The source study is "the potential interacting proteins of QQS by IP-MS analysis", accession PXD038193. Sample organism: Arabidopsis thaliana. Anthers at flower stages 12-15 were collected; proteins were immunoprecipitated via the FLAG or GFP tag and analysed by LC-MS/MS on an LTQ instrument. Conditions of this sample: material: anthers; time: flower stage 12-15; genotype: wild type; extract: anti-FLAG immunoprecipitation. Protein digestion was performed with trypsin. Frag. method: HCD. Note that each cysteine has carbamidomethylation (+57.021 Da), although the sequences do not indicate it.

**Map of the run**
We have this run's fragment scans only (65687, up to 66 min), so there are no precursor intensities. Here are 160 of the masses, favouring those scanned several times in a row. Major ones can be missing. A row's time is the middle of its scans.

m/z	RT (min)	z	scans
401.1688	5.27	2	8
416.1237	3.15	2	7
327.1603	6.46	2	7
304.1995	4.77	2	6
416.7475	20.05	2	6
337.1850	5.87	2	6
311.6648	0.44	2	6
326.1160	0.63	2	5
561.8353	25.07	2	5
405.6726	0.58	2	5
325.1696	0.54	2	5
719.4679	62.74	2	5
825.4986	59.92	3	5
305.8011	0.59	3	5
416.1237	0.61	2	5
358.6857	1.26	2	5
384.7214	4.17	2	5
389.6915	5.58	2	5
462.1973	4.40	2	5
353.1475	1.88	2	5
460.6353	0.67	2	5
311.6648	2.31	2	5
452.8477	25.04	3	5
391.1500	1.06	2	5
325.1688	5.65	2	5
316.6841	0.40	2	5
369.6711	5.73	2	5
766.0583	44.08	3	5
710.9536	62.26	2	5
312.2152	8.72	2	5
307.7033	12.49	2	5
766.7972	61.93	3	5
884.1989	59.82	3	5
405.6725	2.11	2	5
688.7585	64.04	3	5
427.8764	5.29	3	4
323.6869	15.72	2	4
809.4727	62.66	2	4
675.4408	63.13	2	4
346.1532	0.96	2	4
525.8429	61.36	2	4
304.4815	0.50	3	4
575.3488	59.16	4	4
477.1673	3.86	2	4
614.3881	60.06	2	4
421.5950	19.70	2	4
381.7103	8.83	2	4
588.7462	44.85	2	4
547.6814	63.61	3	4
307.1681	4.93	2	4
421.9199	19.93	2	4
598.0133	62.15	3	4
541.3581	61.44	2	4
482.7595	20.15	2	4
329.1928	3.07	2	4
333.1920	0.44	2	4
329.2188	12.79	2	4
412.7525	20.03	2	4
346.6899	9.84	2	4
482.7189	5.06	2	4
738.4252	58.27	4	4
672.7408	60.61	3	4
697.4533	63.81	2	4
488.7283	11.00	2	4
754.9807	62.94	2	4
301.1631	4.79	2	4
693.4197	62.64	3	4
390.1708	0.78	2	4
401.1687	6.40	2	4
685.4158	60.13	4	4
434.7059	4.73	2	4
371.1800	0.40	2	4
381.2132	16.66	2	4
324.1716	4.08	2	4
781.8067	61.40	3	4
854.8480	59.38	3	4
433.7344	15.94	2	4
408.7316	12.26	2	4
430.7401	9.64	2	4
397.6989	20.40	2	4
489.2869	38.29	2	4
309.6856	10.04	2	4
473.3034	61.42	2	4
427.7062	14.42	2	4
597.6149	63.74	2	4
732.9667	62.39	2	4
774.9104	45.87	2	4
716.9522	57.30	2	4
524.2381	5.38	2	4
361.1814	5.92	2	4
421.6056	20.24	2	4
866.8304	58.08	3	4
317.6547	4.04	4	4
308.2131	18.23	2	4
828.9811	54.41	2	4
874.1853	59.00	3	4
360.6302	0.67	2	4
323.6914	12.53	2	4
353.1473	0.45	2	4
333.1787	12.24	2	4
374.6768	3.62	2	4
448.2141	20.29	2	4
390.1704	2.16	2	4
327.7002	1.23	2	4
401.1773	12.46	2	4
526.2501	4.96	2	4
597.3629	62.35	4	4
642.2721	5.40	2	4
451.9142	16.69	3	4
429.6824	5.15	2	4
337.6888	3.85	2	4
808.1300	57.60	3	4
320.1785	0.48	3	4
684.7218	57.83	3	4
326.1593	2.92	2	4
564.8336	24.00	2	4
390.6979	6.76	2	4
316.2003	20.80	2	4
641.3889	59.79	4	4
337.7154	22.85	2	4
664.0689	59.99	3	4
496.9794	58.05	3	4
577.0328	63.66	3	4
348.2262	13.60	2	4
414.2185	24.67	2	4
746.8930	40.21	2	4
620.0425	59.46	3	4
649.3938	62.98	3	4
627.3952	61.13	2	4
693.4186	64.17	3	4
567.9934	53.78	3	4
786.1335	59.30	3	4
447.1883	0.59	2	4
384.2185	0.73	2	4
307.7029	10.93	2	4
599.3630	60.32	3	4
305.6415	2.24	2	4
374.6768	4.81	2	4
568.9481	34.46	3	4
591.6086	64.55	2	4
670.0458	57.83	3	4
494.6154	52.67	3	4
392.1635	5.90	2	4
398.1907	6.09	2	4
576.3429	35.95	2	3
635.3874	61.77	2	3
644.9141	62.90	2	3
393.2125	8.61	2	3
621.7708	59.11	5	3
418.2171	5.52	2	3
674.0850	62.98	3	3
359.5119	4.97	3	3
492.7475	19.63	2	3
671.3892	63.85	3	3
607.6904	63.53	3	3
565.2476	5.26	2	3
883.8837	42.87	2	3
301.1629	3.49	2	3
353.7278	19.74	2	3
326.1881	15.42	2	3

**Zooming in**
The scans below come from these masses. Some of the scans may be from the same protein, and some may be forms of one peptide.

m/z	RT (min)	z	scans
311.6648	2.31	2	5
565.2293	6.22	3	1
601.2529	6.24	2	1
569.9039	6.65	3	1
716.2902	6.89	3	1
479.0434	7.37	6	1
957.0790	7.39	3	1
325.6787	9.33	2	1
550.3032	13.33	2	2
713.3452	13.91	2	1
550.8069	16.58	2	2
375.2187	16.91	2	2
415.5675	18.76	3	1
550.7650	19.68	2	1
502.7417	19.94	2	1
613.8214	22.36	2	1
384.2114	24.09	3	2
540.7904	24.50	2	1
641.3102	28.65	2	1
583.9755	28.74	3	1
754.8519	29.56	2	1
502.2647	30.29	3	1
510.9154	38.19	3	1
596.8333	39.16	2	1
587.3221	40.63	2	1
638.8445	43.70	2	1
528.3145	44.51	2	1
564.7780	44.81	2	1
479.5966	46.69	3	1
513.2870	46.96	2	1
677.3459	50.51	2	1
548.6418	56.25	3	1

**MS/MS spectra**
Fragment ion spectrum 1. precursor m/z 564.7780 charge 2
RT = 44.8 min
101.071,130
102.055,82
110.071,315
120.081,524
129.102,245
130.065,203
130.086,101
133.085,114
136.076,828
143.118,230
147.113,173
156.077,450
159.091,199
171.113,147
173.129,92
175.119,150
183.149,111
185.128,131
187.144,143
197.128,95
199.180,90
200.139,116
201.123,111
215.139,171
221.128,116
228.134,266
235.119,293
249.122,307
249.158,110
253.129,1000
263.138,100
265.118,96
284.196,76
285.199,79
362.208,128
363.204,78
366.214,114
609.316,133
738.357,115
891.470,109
Top hit: GGLYEGWLPH
Est. probability: 99%
Not ruled out: n/a
From: Glycerate dehydrogenase HPR, peroxisomal (HPR, Q9C9W5)
Peak identities:
102.055,imm. E
110.071,imm. H
136.076,imm. Y
143.118,internal GL-CO
156.077,y(1)
159.091,imm. W
171.113,internal GL
200.139,a(3)
228.134,b(3)
235.119,y(2)-H2O
253.129,y(2)
366.214,y(3)
609.316,y(5)
738.357,y(6)

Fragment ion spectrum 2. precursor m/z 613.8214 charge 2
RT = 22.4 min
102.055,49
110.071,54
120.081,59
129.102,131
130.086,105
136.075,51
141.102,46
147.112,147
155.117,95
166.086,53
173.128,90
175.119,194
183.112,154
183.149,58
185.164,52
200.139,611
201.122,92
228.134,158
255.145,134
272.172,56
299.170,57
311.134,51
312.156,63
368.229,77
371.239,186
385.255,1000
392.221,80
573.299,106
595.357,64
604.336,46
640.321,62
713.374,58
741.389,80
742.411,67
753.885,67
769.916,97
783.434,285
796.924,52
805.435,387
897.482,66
Top hit: LSENPISDPVR
Est. probability: 98%
Not ruled out: n/a
From: Tubulin-folding cofactor E (TFCE, Q8GRL7)
Peak identities:
102.055,imm. E
173.128,a(2)
175.119,y(1)
183.112,b(2)-H2O
201.122,b(2)
312.156,b(3)-H2O
371.239,y(3)
392.221,y(7)++
573.299,y(5)
783.434,y(7)
897.482,y(8)

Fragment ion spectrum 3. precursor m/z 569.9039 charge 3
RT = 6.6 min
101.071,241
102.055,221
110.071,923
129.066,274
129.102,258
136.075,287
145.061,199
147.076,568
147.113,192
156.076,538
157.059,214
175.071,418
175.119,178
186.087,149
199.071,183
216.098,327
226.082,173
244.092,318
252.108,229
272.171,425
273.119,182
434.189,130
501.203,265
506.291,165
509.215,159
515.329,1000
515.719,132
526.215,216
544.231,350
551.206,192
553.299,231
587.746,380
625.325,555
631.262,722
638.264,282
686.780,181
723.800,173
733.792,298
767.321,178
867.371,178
Top hit: SSSGQSSGYTQHGSGSGH
Est. probability: 99%
Not ruled out: n/a
From: Hornerin (HRNR, Q86YZ3, Homo sapiens), a common contaminant
Peak identities:
101.071,imm. Q
110.071,imm. H
136.075,imm. Y
145.061,internal SG
147.076,a(2)
156.076,y(1)
157.059,b(2)-H2O
175.071,b(2)
186.087,internal GQ
216.098,internal QS
244.092,b(3)-H2O
273.119,internal SGQ
434.189,y(9)++
501.203,y(6)
515.719,y(10)++
544.231,y(11)++
587.746,y(12)++
631.262,y(13)++
638.264,y(7)
686.780,y(14)-NH3++
723.800,y(15)++
767.321,y(16)++
867.371,y(9)

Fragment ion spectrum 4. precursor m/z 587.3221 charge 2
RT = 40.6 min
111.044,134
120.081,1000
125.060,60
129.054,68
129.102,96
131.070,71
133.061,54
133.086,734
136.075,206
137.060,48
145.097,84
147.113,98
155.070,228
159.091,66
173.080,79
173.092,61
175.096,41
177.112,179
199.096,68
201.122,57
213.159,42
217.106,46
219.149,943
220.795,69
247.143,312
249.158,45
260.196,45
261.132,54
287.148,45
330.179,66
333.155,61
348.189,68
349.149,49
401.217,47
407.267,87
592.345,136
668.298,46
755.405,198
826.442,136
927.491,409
Top hit: FVTAYGQFLK
Est. probability: 99%
Not ruled out: n/a
From: Glycerate dehydrogenase HPR, peroxisomal (HPR, Q9C9W5)
Peak identities:
120.081,imm. F
129.102,y(1)-H2O
136.075,imm. Y
145.097,internal TA-CO
147.113,y(1)
173.092,internal TA
201.122,internal VT
219.149,a(2)
247.143,b(2)
260.196,y(2)
330.179,b(3)-H2O
333.155,internal GQF
348.189,b(3)
349.149,internal YGQ
401.217,b(4)-H2O
407.267,y(3)
592.345,y(5)
755.405,y(6)
826.442,y(7)
927.491,y(8)

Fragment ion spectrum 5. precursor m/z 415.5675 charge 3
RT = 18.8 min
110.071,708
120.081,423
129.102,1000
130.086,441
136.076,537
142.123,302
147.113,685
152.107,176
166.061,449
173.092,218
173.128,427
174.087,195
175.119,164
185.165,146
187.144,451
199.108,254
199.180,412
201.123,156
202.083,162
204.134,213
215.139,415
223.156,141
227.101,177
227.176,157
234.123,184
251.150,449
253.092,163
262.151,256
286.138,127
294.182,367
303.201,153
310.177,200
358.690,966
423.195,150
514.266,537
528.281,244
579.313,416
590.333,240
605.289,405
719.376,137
Top hit: IREEIDSVVGK
Est. probability: 45%
Not ruled out: LREEIDSVVGK (20%)
From: hypothetical protein (AT9943_LOCUS11542, A0A7G2EP43) (or a close relative), if the peptide is right
Peak identities (top candidate):
129.102,y(1)-H2O
130.086,y(1)-NH3
147.113,y(1)
152.107,y(3)++
204.134,y(2)
303.201,y(3)
528.281,b(4)

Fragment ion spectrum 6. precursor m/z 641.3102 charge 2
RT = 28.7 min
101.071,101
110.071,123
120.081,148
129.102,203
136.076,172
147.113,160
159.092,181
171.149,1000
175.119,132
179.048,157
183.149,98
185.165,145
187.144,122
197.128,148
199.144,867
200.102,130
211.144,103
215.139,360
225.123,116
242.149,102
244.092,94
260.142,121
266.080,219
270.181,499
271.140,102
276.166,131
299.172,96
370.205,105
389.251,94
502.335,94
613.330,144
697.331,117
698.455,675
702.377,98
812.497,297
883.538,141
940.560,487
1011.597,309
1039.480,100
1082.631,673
Top hit: ELGADVCINYK
Est. probability: 90%
Not ruled out: n/a
From: Enoyl reductase (ER) domain-containing protein (At4g21580, A0A178V300)
Peak identities:
129.102,y(1)-H2O
136.076,imm. Y
147.113,y(1)
215.139,a(2)
225.123,b(2)-H2O
697.331,y(5)
1039.480,y(9)
Probably co-isolated: VVAAGANPVLITR (2+, m/z 640.89): y(1) 175.119, b(2) 199.144, b(3) 270.181, y(2) 276.166, y(3) 389.251, y(4) 502.335, y(6) 698.455, y(7) 812.497, y(8) 883.538, y(9) 940.560, y(10) 1011.597, y(11) 1082.631

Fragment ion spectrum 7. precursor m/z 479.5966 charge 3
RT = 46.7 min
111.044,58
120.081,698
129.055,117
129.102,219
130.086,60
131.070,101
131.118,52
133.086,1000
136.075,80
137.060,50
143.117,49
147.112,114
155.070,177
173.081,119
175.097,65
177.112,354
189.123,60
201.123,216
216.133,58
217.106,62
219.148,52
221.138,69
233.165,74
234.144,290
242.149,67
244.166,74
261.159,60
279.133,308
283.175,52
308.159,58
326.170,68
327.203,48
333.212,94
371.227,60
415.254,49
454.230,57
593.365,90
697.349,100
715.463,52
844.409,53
Top hit: DLKPENFLFVSK
Est. probability: 90%
Not ruled out: n/a
From: Calcium-dependent protein kinase 1 (CPK1, Q06850)
Peak identities:
120.081,imm. F
129.102,y(1)-H2O
130.086,y(1)-NH3
147.112,y(1)
201.123,a(2)
216.133,y(2)-H2O
234.144,y(2)
333.212,y(3)
593.365,y(5)
697.349,b(6)

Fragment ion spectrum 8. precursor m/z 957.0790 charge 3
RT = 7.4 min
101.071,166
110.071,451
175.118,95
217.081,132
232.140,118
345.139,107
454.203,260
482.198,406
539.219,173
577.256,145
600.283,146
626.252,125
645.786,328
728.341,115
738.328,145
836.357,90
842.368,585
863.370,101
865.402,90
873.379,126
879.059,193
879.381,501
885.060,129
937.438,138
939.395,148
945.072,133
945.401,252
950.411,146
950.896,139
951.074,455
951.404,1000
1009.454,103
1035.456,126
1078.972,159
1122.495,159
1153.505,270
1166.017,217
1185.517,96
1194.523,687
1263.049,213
Top hit: SEQHGSSSGLSSSYGQHGSGSHQSSGHGR
Est. probability: 99%
Not ruled out: n/a
From: Hornerin (HRNR, Q86YZ3, Homo sapiens), a common contaminant
Peak identities:
101.071,imm. Q
110.071,imm. H
175.118,y(1)
217.081,b(2)
232.140,y(2)
345.139,b(3)
454.203,a(4)
482.198,b(4)
539.219,b(5)
577.256,y(12)++
600.283,y(6)
626.252,b(6)
645.786,y(13)++
728.341,y(7)
738.328,y(15)++
842.368,y(26)+++
863.370,y(17)++
865.402,y(8)
950.411,y(19)++
950.896,b(20)-NH3++
951.074,precursor-H2O+++
951.404,precursor-NH3+++
1009.454,y(10)
1035.456,y(21)++
1078.972,y(22)++
1122.495,y(23)++
1153.505,y(12)
1166.017,y(24)++
1185.517,y(25)-H2O++
1194.523,y(25)++
1263.049,y(26)++

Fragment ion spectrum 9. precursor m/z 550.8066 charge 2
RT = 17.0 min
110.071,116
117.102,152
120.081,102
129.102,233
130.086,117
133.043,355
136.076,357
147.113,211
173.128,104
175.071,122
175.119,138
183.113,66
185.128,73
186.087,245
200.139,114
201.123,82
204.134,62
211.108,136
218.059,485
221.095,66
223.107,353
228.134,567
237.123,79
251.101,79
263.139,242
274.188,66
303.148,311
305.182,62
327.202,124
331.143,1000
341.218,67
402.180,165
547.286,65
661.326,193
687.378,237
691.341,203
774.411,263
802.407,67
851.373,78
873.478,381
Top hit: VQVLNGSEVR
Est. probability: 99%
Not ruled out: n/a
From: Tubulin-folding cofactor E (TFCE, Q8GRL7)
Peak identities:
175.119,y(1)
200.139,a(2)
211.108,b(2)-NH3
228.134,b(2)
274.188,y(2)
327.202,b(3)
341.218,internal QVL
547.286,y(5)
661.326,y(6)
774.411,y(7)
873.478,y(8)

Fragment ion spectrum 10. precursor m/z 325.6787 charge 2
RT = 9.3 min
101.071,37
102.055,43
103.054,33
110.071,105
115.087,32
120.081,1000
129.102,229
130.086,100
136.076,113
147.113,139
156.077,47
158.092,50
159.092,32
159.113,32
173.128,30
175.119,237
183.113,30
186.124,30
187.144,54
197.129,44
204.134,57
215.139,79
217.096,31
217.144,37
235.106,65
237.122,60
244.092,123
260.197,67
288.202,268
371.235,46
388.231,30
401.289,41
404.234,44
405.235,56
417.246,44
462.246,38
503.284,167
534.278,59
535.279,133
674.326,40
Top hit: unassigned

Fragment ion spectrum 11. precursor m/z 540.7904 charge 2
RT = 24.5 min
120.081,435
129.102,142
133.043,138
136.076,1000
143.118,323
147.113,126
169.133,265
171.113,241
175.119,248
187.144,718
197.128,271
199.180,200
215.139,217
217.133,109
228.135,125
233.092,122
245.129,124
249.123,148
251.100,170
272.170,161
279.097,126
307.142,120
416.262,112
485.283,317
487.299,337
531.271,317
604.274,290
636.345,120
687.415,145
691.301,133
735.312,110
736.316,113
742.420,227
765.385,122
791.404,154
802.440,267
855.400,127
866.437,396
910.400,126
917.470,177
Top hit: TLTENFTVR
Est. probability: 98%
Not ruled out: n/a
From: Dipeptide epimerase (Q9LJQ4)
Peak identities:
120.081,imm. F
175.119,y(1)
187.144,a(2)
197.128,b(2)-H2O
215.139,b(2)
636.345,y(5)
765.385,y(6)
866.437,y(7)

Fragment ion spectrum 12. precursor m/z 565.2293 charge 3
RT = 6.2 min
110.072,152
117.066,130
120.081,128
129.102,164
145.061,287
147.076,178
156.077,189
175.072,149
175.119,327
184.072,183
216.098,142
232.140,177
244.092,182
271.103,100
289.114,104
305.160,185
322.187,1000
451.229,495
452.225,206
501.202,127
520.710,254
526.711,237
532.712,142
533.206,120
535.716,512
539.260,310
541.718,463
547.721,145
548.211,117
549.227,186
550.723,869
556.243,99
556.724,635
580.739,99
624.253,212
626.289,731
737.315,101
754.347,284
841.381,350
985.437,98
Top hit: SSSGQSSGYSQHGSGSGH
Est. probability: 90%
Not ruled out: n/a
From: Hornerin (HRNR, Q86YZ3, Homo sapiens), a common contaminant
Peak identities:
110.072,imm. H
147.076,a(2)
156.077,y(1)
175.072,b(2)
244.092,b(3)-H2O
501.202,y(6)
580.739,y(12)++
624.253,y(13)++

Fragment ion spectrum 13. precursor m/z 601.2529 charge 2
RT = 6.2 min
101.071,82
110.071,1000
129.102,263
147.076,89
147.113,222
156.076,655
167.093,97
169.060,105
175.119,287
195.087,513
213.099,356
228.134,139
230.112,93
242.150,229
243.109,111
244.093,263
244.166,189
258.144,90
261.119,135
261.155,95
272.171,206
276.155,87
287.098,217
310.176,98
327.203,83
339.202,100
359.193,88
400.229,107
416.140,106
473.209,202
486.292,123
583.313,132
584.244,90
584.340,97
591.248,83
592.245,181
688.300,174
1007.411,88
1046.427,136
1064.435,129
Top hit: HGSGSGQSSGFGH
Est. probability: 85%
Not ruled out: n/a
From: Hornerin (HRNR, Q86YZ3, Homo sapiens), a common contaminant
Peak identities:
101.071,imm. Q
110.071,imm. H
156.076,y(1)
167.093,a(2)
195.087,b(2)
213.099,y(2)
591.248,y(6)
592.245,precursor-H2O++
1007.411,y(11)
1046.427,b(12)
1064.435,y(12)

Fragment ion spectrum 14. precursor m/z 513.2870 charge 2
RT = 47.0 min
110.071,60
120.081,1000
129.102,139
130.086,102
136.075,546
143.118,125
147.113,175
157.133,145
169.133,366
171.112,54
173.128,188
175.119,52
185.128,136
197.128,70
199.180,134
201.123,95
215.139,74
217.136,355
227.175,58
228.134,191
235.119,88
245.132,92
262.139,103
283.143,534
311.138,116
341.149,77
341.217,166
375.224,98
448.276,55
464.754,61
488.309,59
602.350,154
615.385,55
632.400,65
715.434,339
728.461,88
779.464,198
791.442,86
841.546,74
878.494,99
Top hit: FYINLLDK
Est. probability: 75%
Not ruled out: FYLNLLDK (25%)
From: hypothetical protein (AT9943_LOCUS11542, A0A7G2EP43)
Peak identities (top candidate):
120.081,imm. F
129.102,y(1)-H2O
130.086,y(1)-NH3
136.075,imm. Y
147.113,y(1)
199.180,internal LL-CO
227.175,internal LL
228.134,internal IN
262.139,y(2)
283.143,a(2)
311.138,b(2)
341.217,internal INL
375.224,y(3)
488.309,y(4)
602.350,y(5)
715.434,y(6)
878.494,y(7)

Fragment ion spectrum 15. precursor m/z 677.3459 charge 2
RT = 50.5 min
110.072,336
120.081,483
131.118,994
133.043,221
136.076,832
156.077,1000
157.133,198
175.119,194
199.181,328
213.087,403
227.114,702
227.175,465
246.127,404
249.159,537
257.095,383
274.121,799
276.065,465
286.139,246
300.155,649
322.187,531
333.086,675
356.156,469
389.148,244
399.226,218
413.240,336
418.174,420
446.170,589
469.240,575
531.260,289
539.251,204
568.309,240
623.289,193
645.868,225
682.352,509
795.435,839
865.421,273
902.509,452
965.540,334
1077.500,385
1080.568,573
Top hit: ICDGILNVLEAH
Est. probability: 99%
Not ruled out: n/a
From: 14-3-3-like protein GF14 psi (GRF3, P42644)
Peak identities:
110.072,imm. H
133.043,imm. C(cam)
156.077,y(1)
199.181,internal IL-CO
227.114,y(2)
227.175,internal IL
246.127,a(2)
274.121,b(2)
276.065,internal CD
286.139,internal DGI
333.086,internal CDG
356.156,y(3)
389.148,b(3)
399.226,internal DGIL
413.240,internal VLEA
418.174,a(4)
446.170,b(4)
469.240,y(4)
568.309,y(5)
682.352,y(6)
795.435,y(7)
965.540,y(9)
1080.568,y(10)

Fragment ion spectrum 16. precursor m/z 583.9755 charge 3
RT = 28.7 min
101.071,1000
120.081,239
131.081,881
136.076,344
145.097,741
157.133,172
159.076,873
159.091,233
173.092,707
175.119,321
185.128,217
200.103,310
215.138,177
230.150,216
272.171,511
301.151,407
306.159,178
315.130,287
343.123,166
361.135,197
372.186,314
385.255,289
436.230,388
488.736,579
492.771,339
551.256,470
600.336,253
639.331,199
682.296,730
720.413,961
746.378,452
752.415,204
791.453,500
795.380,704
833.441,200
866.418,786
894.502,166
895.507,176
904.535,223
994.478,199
Top hit: SASDIATAELAPTHPIR
Est. probability: 90%
Not ruled out: n/a
From: 14-3-3-like protein GF14 psi (GRF3, P42644)
Peak identities:
131.081,a(2)
159.076,b(2)
175.119,y(1)
343.123,b(4)-H2O
361.135,b(4)
385.255,y(3)
720.413,y(6)
791.453,y(7)
904.535,y(8)
Probably co-isolated: TAQALMDFNR (2+, m/z 583.78): b(2) 173.092, b(3) 301.151, b(4) 372.186, y(3) 436.230, y(4) 551.256, y(5) 682.296, y(6) 795.380, y(7) 866.418, y(8) 994.478

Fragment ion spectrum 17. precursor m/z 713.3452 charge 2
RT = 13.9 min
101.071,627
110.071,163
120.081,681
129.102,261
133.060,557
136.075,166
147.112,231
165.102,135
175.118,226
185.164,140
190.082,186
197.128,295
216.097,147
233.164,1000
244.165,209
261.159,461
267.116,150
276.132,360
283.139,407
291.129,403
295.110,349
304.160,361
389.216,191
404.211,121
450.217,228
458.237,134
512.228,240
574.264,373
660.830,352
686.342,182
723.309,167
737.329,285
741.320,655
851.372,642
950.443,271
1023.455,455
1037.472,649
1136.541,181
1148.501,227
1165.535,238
Top hit: IFQSVNGTESSEK
Est. probability: 99%
Not ruled out: n/a
From: Tubulin-folding cofactor E (TFCE, Q8GRL7)
Peak identities:
101.071,imm. Q
120.081,imm. F
129.102,y(1)-H2O
147.112,y(1)
216.097,internal QS
233.164,a(2)
261.159,b(2)
276.132,internal FQ
389.216,b(3)
450.217,y(4)
458.237,b(4)-H2O
574.264,y(11)-H2O++
737.329,y(7)
851.372,y(8)
950.443,y(9)
1037.472,y(10)
1148.501,y(11)-NH3
1165.535,y(11)

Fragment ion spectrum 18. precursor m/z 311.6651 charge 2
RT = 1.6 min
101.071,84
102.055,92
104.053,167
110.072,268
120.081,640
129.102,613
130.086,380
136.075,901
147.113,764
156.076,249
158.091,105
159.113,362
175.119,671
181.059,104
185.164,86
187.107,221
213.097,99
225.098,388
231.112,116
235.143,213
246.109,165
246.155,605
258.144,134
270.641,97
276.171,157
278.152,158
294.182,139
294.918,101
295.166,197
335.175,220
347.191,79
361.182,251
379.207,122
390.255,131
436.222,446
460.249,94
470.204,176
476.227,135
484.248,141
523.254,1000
Top hit: not identified

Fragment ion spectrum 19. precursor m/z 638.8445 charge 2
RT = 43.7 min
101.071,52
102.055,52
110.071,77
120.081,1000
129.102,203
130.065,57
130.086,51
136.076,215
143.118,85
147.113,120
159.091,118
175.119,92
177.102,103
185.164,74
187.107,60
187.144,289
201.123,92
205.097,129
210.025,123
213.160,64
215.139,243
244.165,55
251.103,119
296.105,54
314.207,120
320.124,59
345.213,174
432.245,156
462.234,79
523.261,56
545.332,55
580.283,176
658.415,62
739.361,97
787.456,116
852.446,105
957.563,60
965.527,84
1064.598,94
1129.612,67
Top hit: FGDGLELLSPTK
Est. probability: 99%
Not ruled out: n/a
From: hypothetical protein (AT9943_LOCUS6893, A0A7G2E8X0)
Peak identities:
102.055,imm. E
120.081,imm. F
129.102,y(1)-H2O
130.086,y(1)-NH3
147.113,y(1)
177.102,a(2)
201.123,internal LS
205.097,b(2)
314.207,internal LLS
320.124,b(3)
345.213,y(3)
432.245,y(4)
545.332,y(5)
658.415,y(6)
787.456,y(7)
957.563,y(9)
1129.612,y(11)

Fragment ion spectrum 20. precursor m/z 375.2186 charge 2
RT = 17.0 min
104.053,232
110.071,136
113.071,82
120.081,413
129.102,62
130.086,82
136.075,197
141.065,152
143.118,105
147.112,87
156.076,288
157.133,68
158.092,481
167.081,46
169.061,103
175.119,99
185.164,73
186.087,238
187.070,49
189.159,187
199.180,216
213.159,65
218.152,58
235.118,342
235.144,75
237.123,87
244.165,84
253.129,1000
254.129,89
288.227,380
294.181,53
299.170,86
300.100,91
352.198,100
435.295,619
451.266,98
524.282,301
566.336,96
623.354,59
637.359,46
Top hit: NAIVVPH
Est. probability: 98%
Not ruled out: n/a
From: Glycerate dehydrogenase HPR, peroxisomal (HPR, Q9C9W5)
Peak identities:
110.071,imm. H
156.076,y(1)
158.092,a(2)
169.061,b(2)-NH3
186.087,b(2)
235.118,y(2)-H2O
253.129,y(2)
299.170,b(3)
352.198,y(3)
451.266,y(4)

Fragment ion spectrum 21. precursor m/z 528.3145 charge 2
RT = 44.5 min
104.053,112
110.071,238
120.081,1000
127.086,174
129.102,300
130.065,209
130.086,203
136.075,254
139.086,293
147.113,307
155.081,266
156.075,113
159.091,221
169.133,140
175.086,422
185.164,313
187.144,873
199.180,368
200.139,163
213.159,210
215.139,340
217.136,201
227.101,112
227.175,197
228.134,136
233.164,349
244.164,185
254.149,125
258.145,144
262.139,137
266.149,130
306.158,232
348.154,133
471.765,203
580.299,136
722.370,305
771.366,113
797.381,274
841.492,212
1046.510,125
Top hit: TILLNWAPK
Est. probability: 45%
Not ruled out: n/a
From: UDP-glycosyltransferase 75B1 (UGT75B1, Q9LR44), if the peptide is right
Peak identities:
129.102,y(1)-H2O
130.086,y(1)-NH3
147.113,y(1)
159.091,imm. W
187.144,a(2)
215.139,b(2)
244.164,y(2)
841.492,y(7)

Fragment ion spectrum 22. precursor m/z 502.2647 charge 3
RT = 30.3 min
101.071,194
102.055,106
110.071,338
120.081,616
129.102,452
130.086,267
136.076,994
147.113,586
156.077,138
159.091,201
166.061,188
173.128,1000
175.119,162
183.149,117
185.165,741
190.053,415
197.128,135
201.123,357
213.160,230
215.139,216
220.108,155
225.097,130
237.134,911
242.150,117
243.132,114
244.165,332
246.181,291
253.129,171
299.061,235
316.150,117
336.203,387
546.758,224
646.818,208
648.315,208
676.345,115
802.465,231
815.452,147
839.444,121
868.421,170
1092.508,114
Top hit: VLTVSHGYSWEVK
Est. probability: 90%
Not ruled out: n/a
From: Starch synthase 2, chloroplastic/amyloplastic (SS2, Q9MAC8)
Peak identities:
102.055,imm. E
110.071,imm. H
129.102,y(1)-H2O
130.086,y(1)-NH3
136.076,imm. Y
147.113,y(1)
159.091,imm. W
185.165,a(2)
213.160,b(2)
246.181,y(2)
546.758,y(9)++
646.818,y(11)++
839.444,b(8)-H2O
868.421,y(7)
1092.508,y(9)

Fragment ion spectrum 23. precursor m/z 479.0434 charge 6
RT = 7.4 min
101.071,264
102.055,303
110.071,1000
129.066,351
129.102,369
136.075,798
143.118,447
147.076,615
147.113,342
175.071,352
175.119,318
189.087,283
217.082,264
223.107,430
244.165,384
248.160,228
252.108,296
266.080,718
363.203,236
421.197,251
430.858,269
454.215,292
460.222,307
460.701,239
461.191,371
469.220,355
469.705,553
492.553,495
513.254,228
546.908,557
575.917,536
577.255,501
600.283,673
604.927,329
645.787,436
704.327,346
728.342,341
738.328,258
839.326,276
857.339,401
The same neutral mass as scan 8, in a different charge state and at about the same time. The peaks in common include that scan's b(2), y(1), y(6), y(7), y(12)++, y(13)++ and y(15)++.
Top hit: SEQHGSSSGLSSSYGQHGSGSHQSSGHGR
Est. probability: 90%
Not ruled out: n/a
From: Hornerin (HRNR, Q86YZ3, Homo sapiens), a common contaminant
Peak identities:
101.071,imm. Q
102.055,imm. E
110.071,imm. H
136.075,imm. Y
147.076,internal SS-CO
175.071,internal SS
175.119,y(1)
189.087,a(2)
217.082,b(2)
252.108,internal GHG
430.858,y(13)+++
492.553,y(15)+++
513.254,y(5)
546.908,y(16)+++
575.917,y(17)+++
577.255,y(12)++
600.283,y(6)
604.927,y(18)+++
645.787,y(13)++
728.342,y(7)
738.328,y(15)++
839.326,b(9)-H2O
857.339,b(9)

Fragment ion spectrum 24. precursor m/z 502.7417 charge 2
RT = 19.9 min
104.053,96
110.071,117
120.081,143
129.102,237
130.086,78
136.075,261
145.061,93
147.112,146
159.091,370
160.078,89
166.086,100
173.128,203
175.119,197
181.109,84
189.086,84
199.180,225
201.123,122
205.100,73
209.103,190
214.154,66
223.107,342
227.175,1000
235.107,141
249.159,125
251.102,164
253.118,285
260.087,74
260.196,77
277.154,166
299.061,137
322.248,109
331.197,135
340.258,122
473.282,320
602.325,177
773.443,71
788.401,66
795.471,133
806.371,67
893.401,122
Top hit: ESWEGLQR
Est. probability: 99%
Not ruled out: n/a
From: Starch synthase 2, chloroplastic/amyloplastic (SS2, Q9MAC8)
Peak identities:
159.091,imm. W
175.119,y(1)
189.086,a(2)
473.282,y(4)
602.325,y(5)
788.401,y(6)

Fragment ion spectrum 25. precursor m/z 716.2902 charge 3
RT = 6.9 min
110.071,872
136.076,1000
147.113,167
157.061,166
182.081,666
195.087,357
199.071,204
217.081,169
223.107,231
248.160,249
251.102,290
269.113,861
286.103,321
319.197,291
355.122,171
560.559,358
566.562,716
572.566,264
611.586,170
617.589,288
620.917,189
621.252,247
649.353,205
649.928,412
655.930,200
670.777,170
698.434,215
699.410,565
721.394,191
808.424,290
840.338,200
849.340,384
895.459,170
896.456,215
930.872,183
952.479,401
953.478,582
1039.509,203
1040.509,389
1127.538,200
Top hit: HGSGSGHSSSHGQHGSGSSYSY
Est. probability: 60%
Not ruled out: n/a
From: Hornerin (HRNR, Q86YZ3, Homo sapiens), a common contaminant, if the peptide is right
Peak identities:
110.071,imm. H
136.076,imm. Y
182.081,y(1)
195.087,b(2)
251.102,y(2)-H2O
269.113,y(2)
670.777,b(14)++
849.340,b(19)-H2O++
930.872,b(20)-H2O++

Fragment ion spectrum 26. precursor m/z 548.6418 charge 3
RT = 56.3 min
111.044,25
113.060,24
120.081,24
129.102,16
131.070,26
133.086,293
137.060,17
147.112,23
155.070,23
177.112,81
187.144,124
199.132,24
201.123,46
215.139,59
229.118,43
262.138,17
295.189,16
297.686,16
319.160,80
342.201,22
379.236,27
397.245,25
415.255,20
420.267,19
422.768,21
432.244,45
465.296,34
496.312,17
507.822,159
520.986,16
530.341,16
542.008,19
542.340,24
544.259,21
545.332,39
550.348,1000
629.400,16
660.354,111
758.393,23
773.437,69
Top hit: TILSVEDIIDLIGDK
Est. probability: 99%
Not ruled out: n/a
From: Glycerate dehydrogenase HPR, peroxisomal (HPR, Q9C9W5)
Peak identities:
129.102,y(1)-H2O
147.112,y(1)
187.144,a(2)
215.139,b(2)
262.138,y(2)
319.160,y(3)
342.201,internal DII
397.245,b(4)-H2O
415.255,b(4)
432.244,y(4)
496.312,b(5)-H2O
545.332,y(5)
660.354,y(6)
758.393,b(7)
773.437,y(7)

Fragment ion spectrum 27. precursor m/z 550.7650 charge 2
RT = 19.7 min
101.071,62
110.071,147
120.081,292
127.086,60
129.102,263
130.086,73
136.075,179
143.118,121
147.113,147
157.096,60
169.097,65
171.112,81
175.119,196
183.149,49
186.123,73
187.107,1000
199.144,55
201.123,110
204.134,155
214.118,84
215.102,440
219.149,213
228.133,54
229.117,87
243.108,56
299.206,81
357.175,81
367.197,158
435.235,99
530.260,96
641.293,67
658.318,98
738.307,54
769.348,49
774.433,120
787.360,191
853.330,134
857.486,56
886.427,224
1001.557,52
Top hit: DVVEQYYGK
Est. probability: 99%
Not ruled out: n/a
From: Assimilatory sulfite reductase (ferredoxin), chloroplastic (SIR, Q9LZ66)
Peak identities:
101.071,imm. Q
129.102,y(1)-H2O
130.086,y(1)-NH3
136.075,imm. Y
147.113,y(1)
186.123,y(2)-H2O
187.107,a(2)
199.144,internal VV
201.123,internal VE-CO
204.134,y(2)
215.102,b(2)
229.117,internal VE
357.175,internal VEQ
367.197,y(3)
530.260,y(4)
641.293,y(5)-NH3
658.318,y(5)
769.348,y(6)-H2O
787.360,y(6)
886.427,y(7)

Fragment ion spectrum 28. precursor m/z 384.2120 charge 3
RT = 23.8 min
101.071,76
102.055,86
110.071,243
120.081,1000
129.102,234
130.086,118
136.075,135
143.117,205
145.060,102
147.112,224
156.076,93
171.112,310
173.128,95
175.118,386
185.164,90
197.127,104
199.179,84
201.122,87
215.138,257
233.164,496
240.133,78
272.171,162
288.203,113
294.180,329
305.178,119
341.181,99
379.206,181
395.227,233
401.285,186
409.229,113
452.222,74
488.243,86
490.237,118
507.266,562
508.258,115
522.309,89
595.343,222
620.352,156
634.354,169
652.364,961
Top hit: SGEIELLHPR
Est. probability: 90%
Not ruled out: n/a
From: Tubulin-folding cofactor E (TFCE, Q8GRL7)
Peak identities:
102.055,imm. E
110.071,imm. H
145.060,b(2)
175.118,y(1)
272.171,y(2)
409.229,y(3)
522.309,y(4)

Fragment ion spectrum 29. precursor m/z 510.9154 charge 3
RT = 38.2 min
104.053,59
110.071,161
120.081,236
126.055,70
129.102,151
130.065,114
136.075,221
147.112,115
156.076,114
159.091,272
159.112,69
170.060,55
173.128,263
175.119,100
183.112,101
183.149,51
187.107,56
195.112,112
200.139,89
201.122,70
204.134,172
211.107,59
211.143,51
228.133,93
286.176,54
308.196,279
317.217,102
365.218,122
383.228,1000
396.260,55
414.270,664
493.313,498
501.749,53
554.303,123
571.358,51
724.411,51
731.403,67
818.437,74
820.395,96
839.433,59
Top hit: LNWDYDAVHIER
Est. probability: 99%
Not ruled out: n/a
From: O-fucosyltransferase family protein (AN1_LOCUS7477, A0A654ERU4)
Peak identities:
110.071,imm. H
136.075,imm. Y
159.091,imm. W
175.119,y(1)
200.139,a(2)
211.107,b(2)-NH3
228.133,b(2)
501.749,y(8)++
554.303,y(4)
724.411,y(6)
839.433,y(7)

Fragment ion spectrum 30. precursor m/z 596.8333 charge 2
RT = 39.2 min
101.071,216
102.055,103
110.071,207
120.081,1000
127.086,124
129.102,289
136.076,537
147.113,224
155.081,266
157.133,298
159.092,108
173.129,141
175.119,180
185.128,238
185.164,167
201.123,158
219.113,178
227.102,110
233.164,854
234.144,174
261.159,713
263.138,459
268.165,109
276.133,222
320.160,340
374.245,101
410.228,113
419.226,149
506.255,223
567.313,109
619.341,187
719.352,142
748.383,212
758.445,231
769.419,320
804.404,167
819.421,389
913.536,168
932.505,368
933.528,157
Top hit: LFLAELSGQSK
Est. probability: 99%
Not ruled out: n/a
From: hypothetical protein (AT9943_LOCUS6893, A0A7G2E8X0)
Peak identities:
101.071,imm. Q
102.055,imm. E
120.081,imm. F
129.102,y(1)-H2O
147.113,y(1)
157.133,internal LA-CO
173.129,internal LS-CO
185.128,internal LA
201.123,internal LS
233.164,a(2)
234.144,y(2)
261.159,b(2)
374.245,b(3)
419.226,y(4)
506.255,y(5)
619.341,y(6)
748.383,y(7)
819.421,y(8)
932.505,y(9)

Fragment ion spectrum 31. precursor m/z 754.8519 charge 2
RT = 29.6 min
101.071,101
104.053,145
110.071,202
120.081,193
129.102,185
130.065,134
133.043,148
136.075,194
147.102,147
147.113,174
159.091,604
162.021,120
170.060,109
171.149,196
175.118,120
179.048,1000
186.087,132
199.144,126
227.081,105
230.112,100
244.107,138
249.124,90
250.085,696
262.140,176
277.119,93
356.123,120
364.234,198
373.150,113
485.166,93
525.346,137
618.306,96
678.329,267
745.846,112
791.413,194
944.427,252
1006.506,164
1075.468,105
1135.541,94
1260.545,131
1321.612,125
Top hit: WGEESQLSSEIDK as its M+1 isotope
Est. probability: 99%
Not ruled out: n/a
From: Structural maintenance of chromosomes protein 3 (SMC3, Q56YN8)
Peak identities:
101.071,imm. Q
129.102,y(1)-H2O
147.113,y(1)
159.091,imm. W
244.107,b(2)
262.140,y(2)
373.150,b(3)
678.329,y(6)
791.413,y(7)
1006.506,y(9)
1135.541,y(10)
1321.612,y(12)

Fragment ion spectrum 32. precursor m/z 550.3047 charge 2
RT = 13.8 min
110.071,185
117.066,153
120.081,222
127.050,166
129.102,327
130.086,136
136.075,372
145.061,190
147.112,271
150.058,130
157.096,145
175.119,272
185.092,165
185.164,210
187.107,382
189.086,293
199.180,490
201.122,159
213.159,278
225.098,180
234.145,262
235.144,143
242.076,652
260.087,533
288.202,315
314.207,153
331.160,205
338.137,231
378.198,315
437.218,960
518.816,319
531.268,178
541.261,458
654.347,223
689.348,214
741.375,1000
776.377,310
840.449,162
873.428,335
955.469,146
Top hit: LIPSASPAESK
Est. probability: 99%
Not ruled out: n/a
From: 14-3-3-like protein GF14 psi (GRF3, P42644)
Peak identities:
129.102,y(1)-H2O
130.086,y(1)-NH3
147.112,y(1)
199.180,a(2)
234.145,y(2)
437.218,y(9)++
689.348,y(7)
776.377,y(8)
873.428,y(9)

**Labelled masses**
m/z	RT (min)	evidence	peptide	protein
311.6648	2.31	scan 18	no label	-
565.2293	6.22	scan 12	SSSGQSSGYSQHGSGSGH	HRNR of Homo sapiens, a contaminant
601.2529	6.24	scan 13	HGSGSGQSSGFGH	HRNR of Homo sapiens, a contaminant
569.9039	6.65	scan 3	SSSGQSSGYTQHGSGSGH	HRNR of Homo sapiens, a contaminant
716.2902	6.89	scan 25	HGSGSGHSSSHGQHGSGSSYSY (uncertain)	HRNR of Homo sapiens, a contaminant, if the peptide is right
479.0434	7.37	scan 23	SEQHGSSSGLSSSYGQHGSGSHQSSGHGR	HRNR of Homo sapiens, a contaminant
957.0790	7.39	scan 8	SEQHGSSSGLSSSYGQHGSGSHQSSGHGR	HRNR of Homo sapiens, a contaminant
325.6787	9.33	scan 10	no label	-
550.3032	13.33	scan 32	LIPSASPAESK	GRF3
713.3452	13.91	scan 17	IFQSVNGTESSEK	TFCE
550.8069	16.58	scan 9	VQVLNGSEVR	TFCE
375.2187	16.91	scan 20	NAIVVPH	HPR
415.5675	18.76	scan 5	IREEIDSVVGK (only a guess)	hypothetical protein (A0A7G2EP43) (or a close relative), if the peptide is right
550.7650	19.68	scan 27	DVVEQYYGK	SIR
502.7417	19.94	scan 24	ESWEGLQR	SS2
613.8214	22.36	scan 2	LSENPISDPVR	TFCE
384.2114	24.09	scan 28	SGEIELLHPR	TFCE
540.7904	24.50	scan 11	TLTENFTVR	Dipeptide epimerase (Q9LJQ4)
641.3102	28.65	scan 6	ELGADVCINYK	Enoyl reductase (ER) domain-containing protein (A0A178V300)
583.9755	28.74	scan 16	SASDIATAELAPTHPIR	GRF3
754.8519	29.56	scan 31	WGEESQLSSEIDK as its M+1 isotope	SMC3
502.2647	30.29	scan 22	VLTVSHGYSWEVK	SS2
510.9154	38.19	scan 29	LNWDYDAVHIER	O-fucosyltransferase family protein (A0A654ERU4)
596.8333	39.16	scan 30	LFLAELSGQSK	hypothetical protein (A0A7G2E8X0)
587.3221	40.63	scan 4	FVTAYGQFLK	HPR
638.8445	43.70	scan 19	FGDGLELLSPTK	hypothetical protein (A0A7G2E8X0)
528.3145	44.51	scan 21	TILLNWAPK (only a guess)	UGT75B1, if the peptide is right
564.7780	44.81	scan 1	GGLYEGWLPH	HPR
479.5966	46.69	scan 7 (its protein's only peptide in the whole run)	DLKPENFLFVSK	CPK1 (rests on one peptide)
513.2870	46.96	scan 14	FYINLLDK (I or L uncertain)	hypothetical protein (A0A7G2EP43)
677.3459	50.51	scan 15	ICDGILNVLEAH	GRF3
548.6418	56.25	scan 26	TILSVEDIIDLIGDK	HPR

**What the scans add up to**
- Scans 1, 4, 20 and 26: 4 peptides of Glycerate dehydrogenase HPR, peroxisomal (HPR, Q9C9W5). These scans cover residues 48-62, 147-156, 206-215 and 314-320 of its 386 residues.
- Scans 2, 9, 17 and 28: 4 peptides of Tubulin-folding cofactor E (TFCE, Q8GRL7). These scans cover residues 301-313, 351-361, 376-385 and 408-417 of its 531 residues.
- Scans 3, 8, 12, 13 and 23: 4 peptides of Hornerin (HRNR, Q86YZ3, Homo sapiens), a common contaminant. These scans cover residues 236-253, 739-767, 922-934 and 936-953 of its 2850 residues. Scan 25 may belong here too.
- Scans 15, 16 and 32: 3 peptides of 14-3-3-like protein GF14 psi (GRF3, P42644). These scans cover residues 98-120 and 156-172 of its 255 residues.
- Scans 19 and 30: 2 peptides of hypothetical protein (AT9943_LOCUS6893, A0A7G2E8X0). These scans cover residues 964-974 and 1077-1088 of its 1155 residues.
- Scans 22 and 24: 2 peptides of Starch synthase 2, chloroplastic/amyloplastic (SS2, Q9MAC8). These scans cover residues 519-531 and 758-765 of its 792 residues.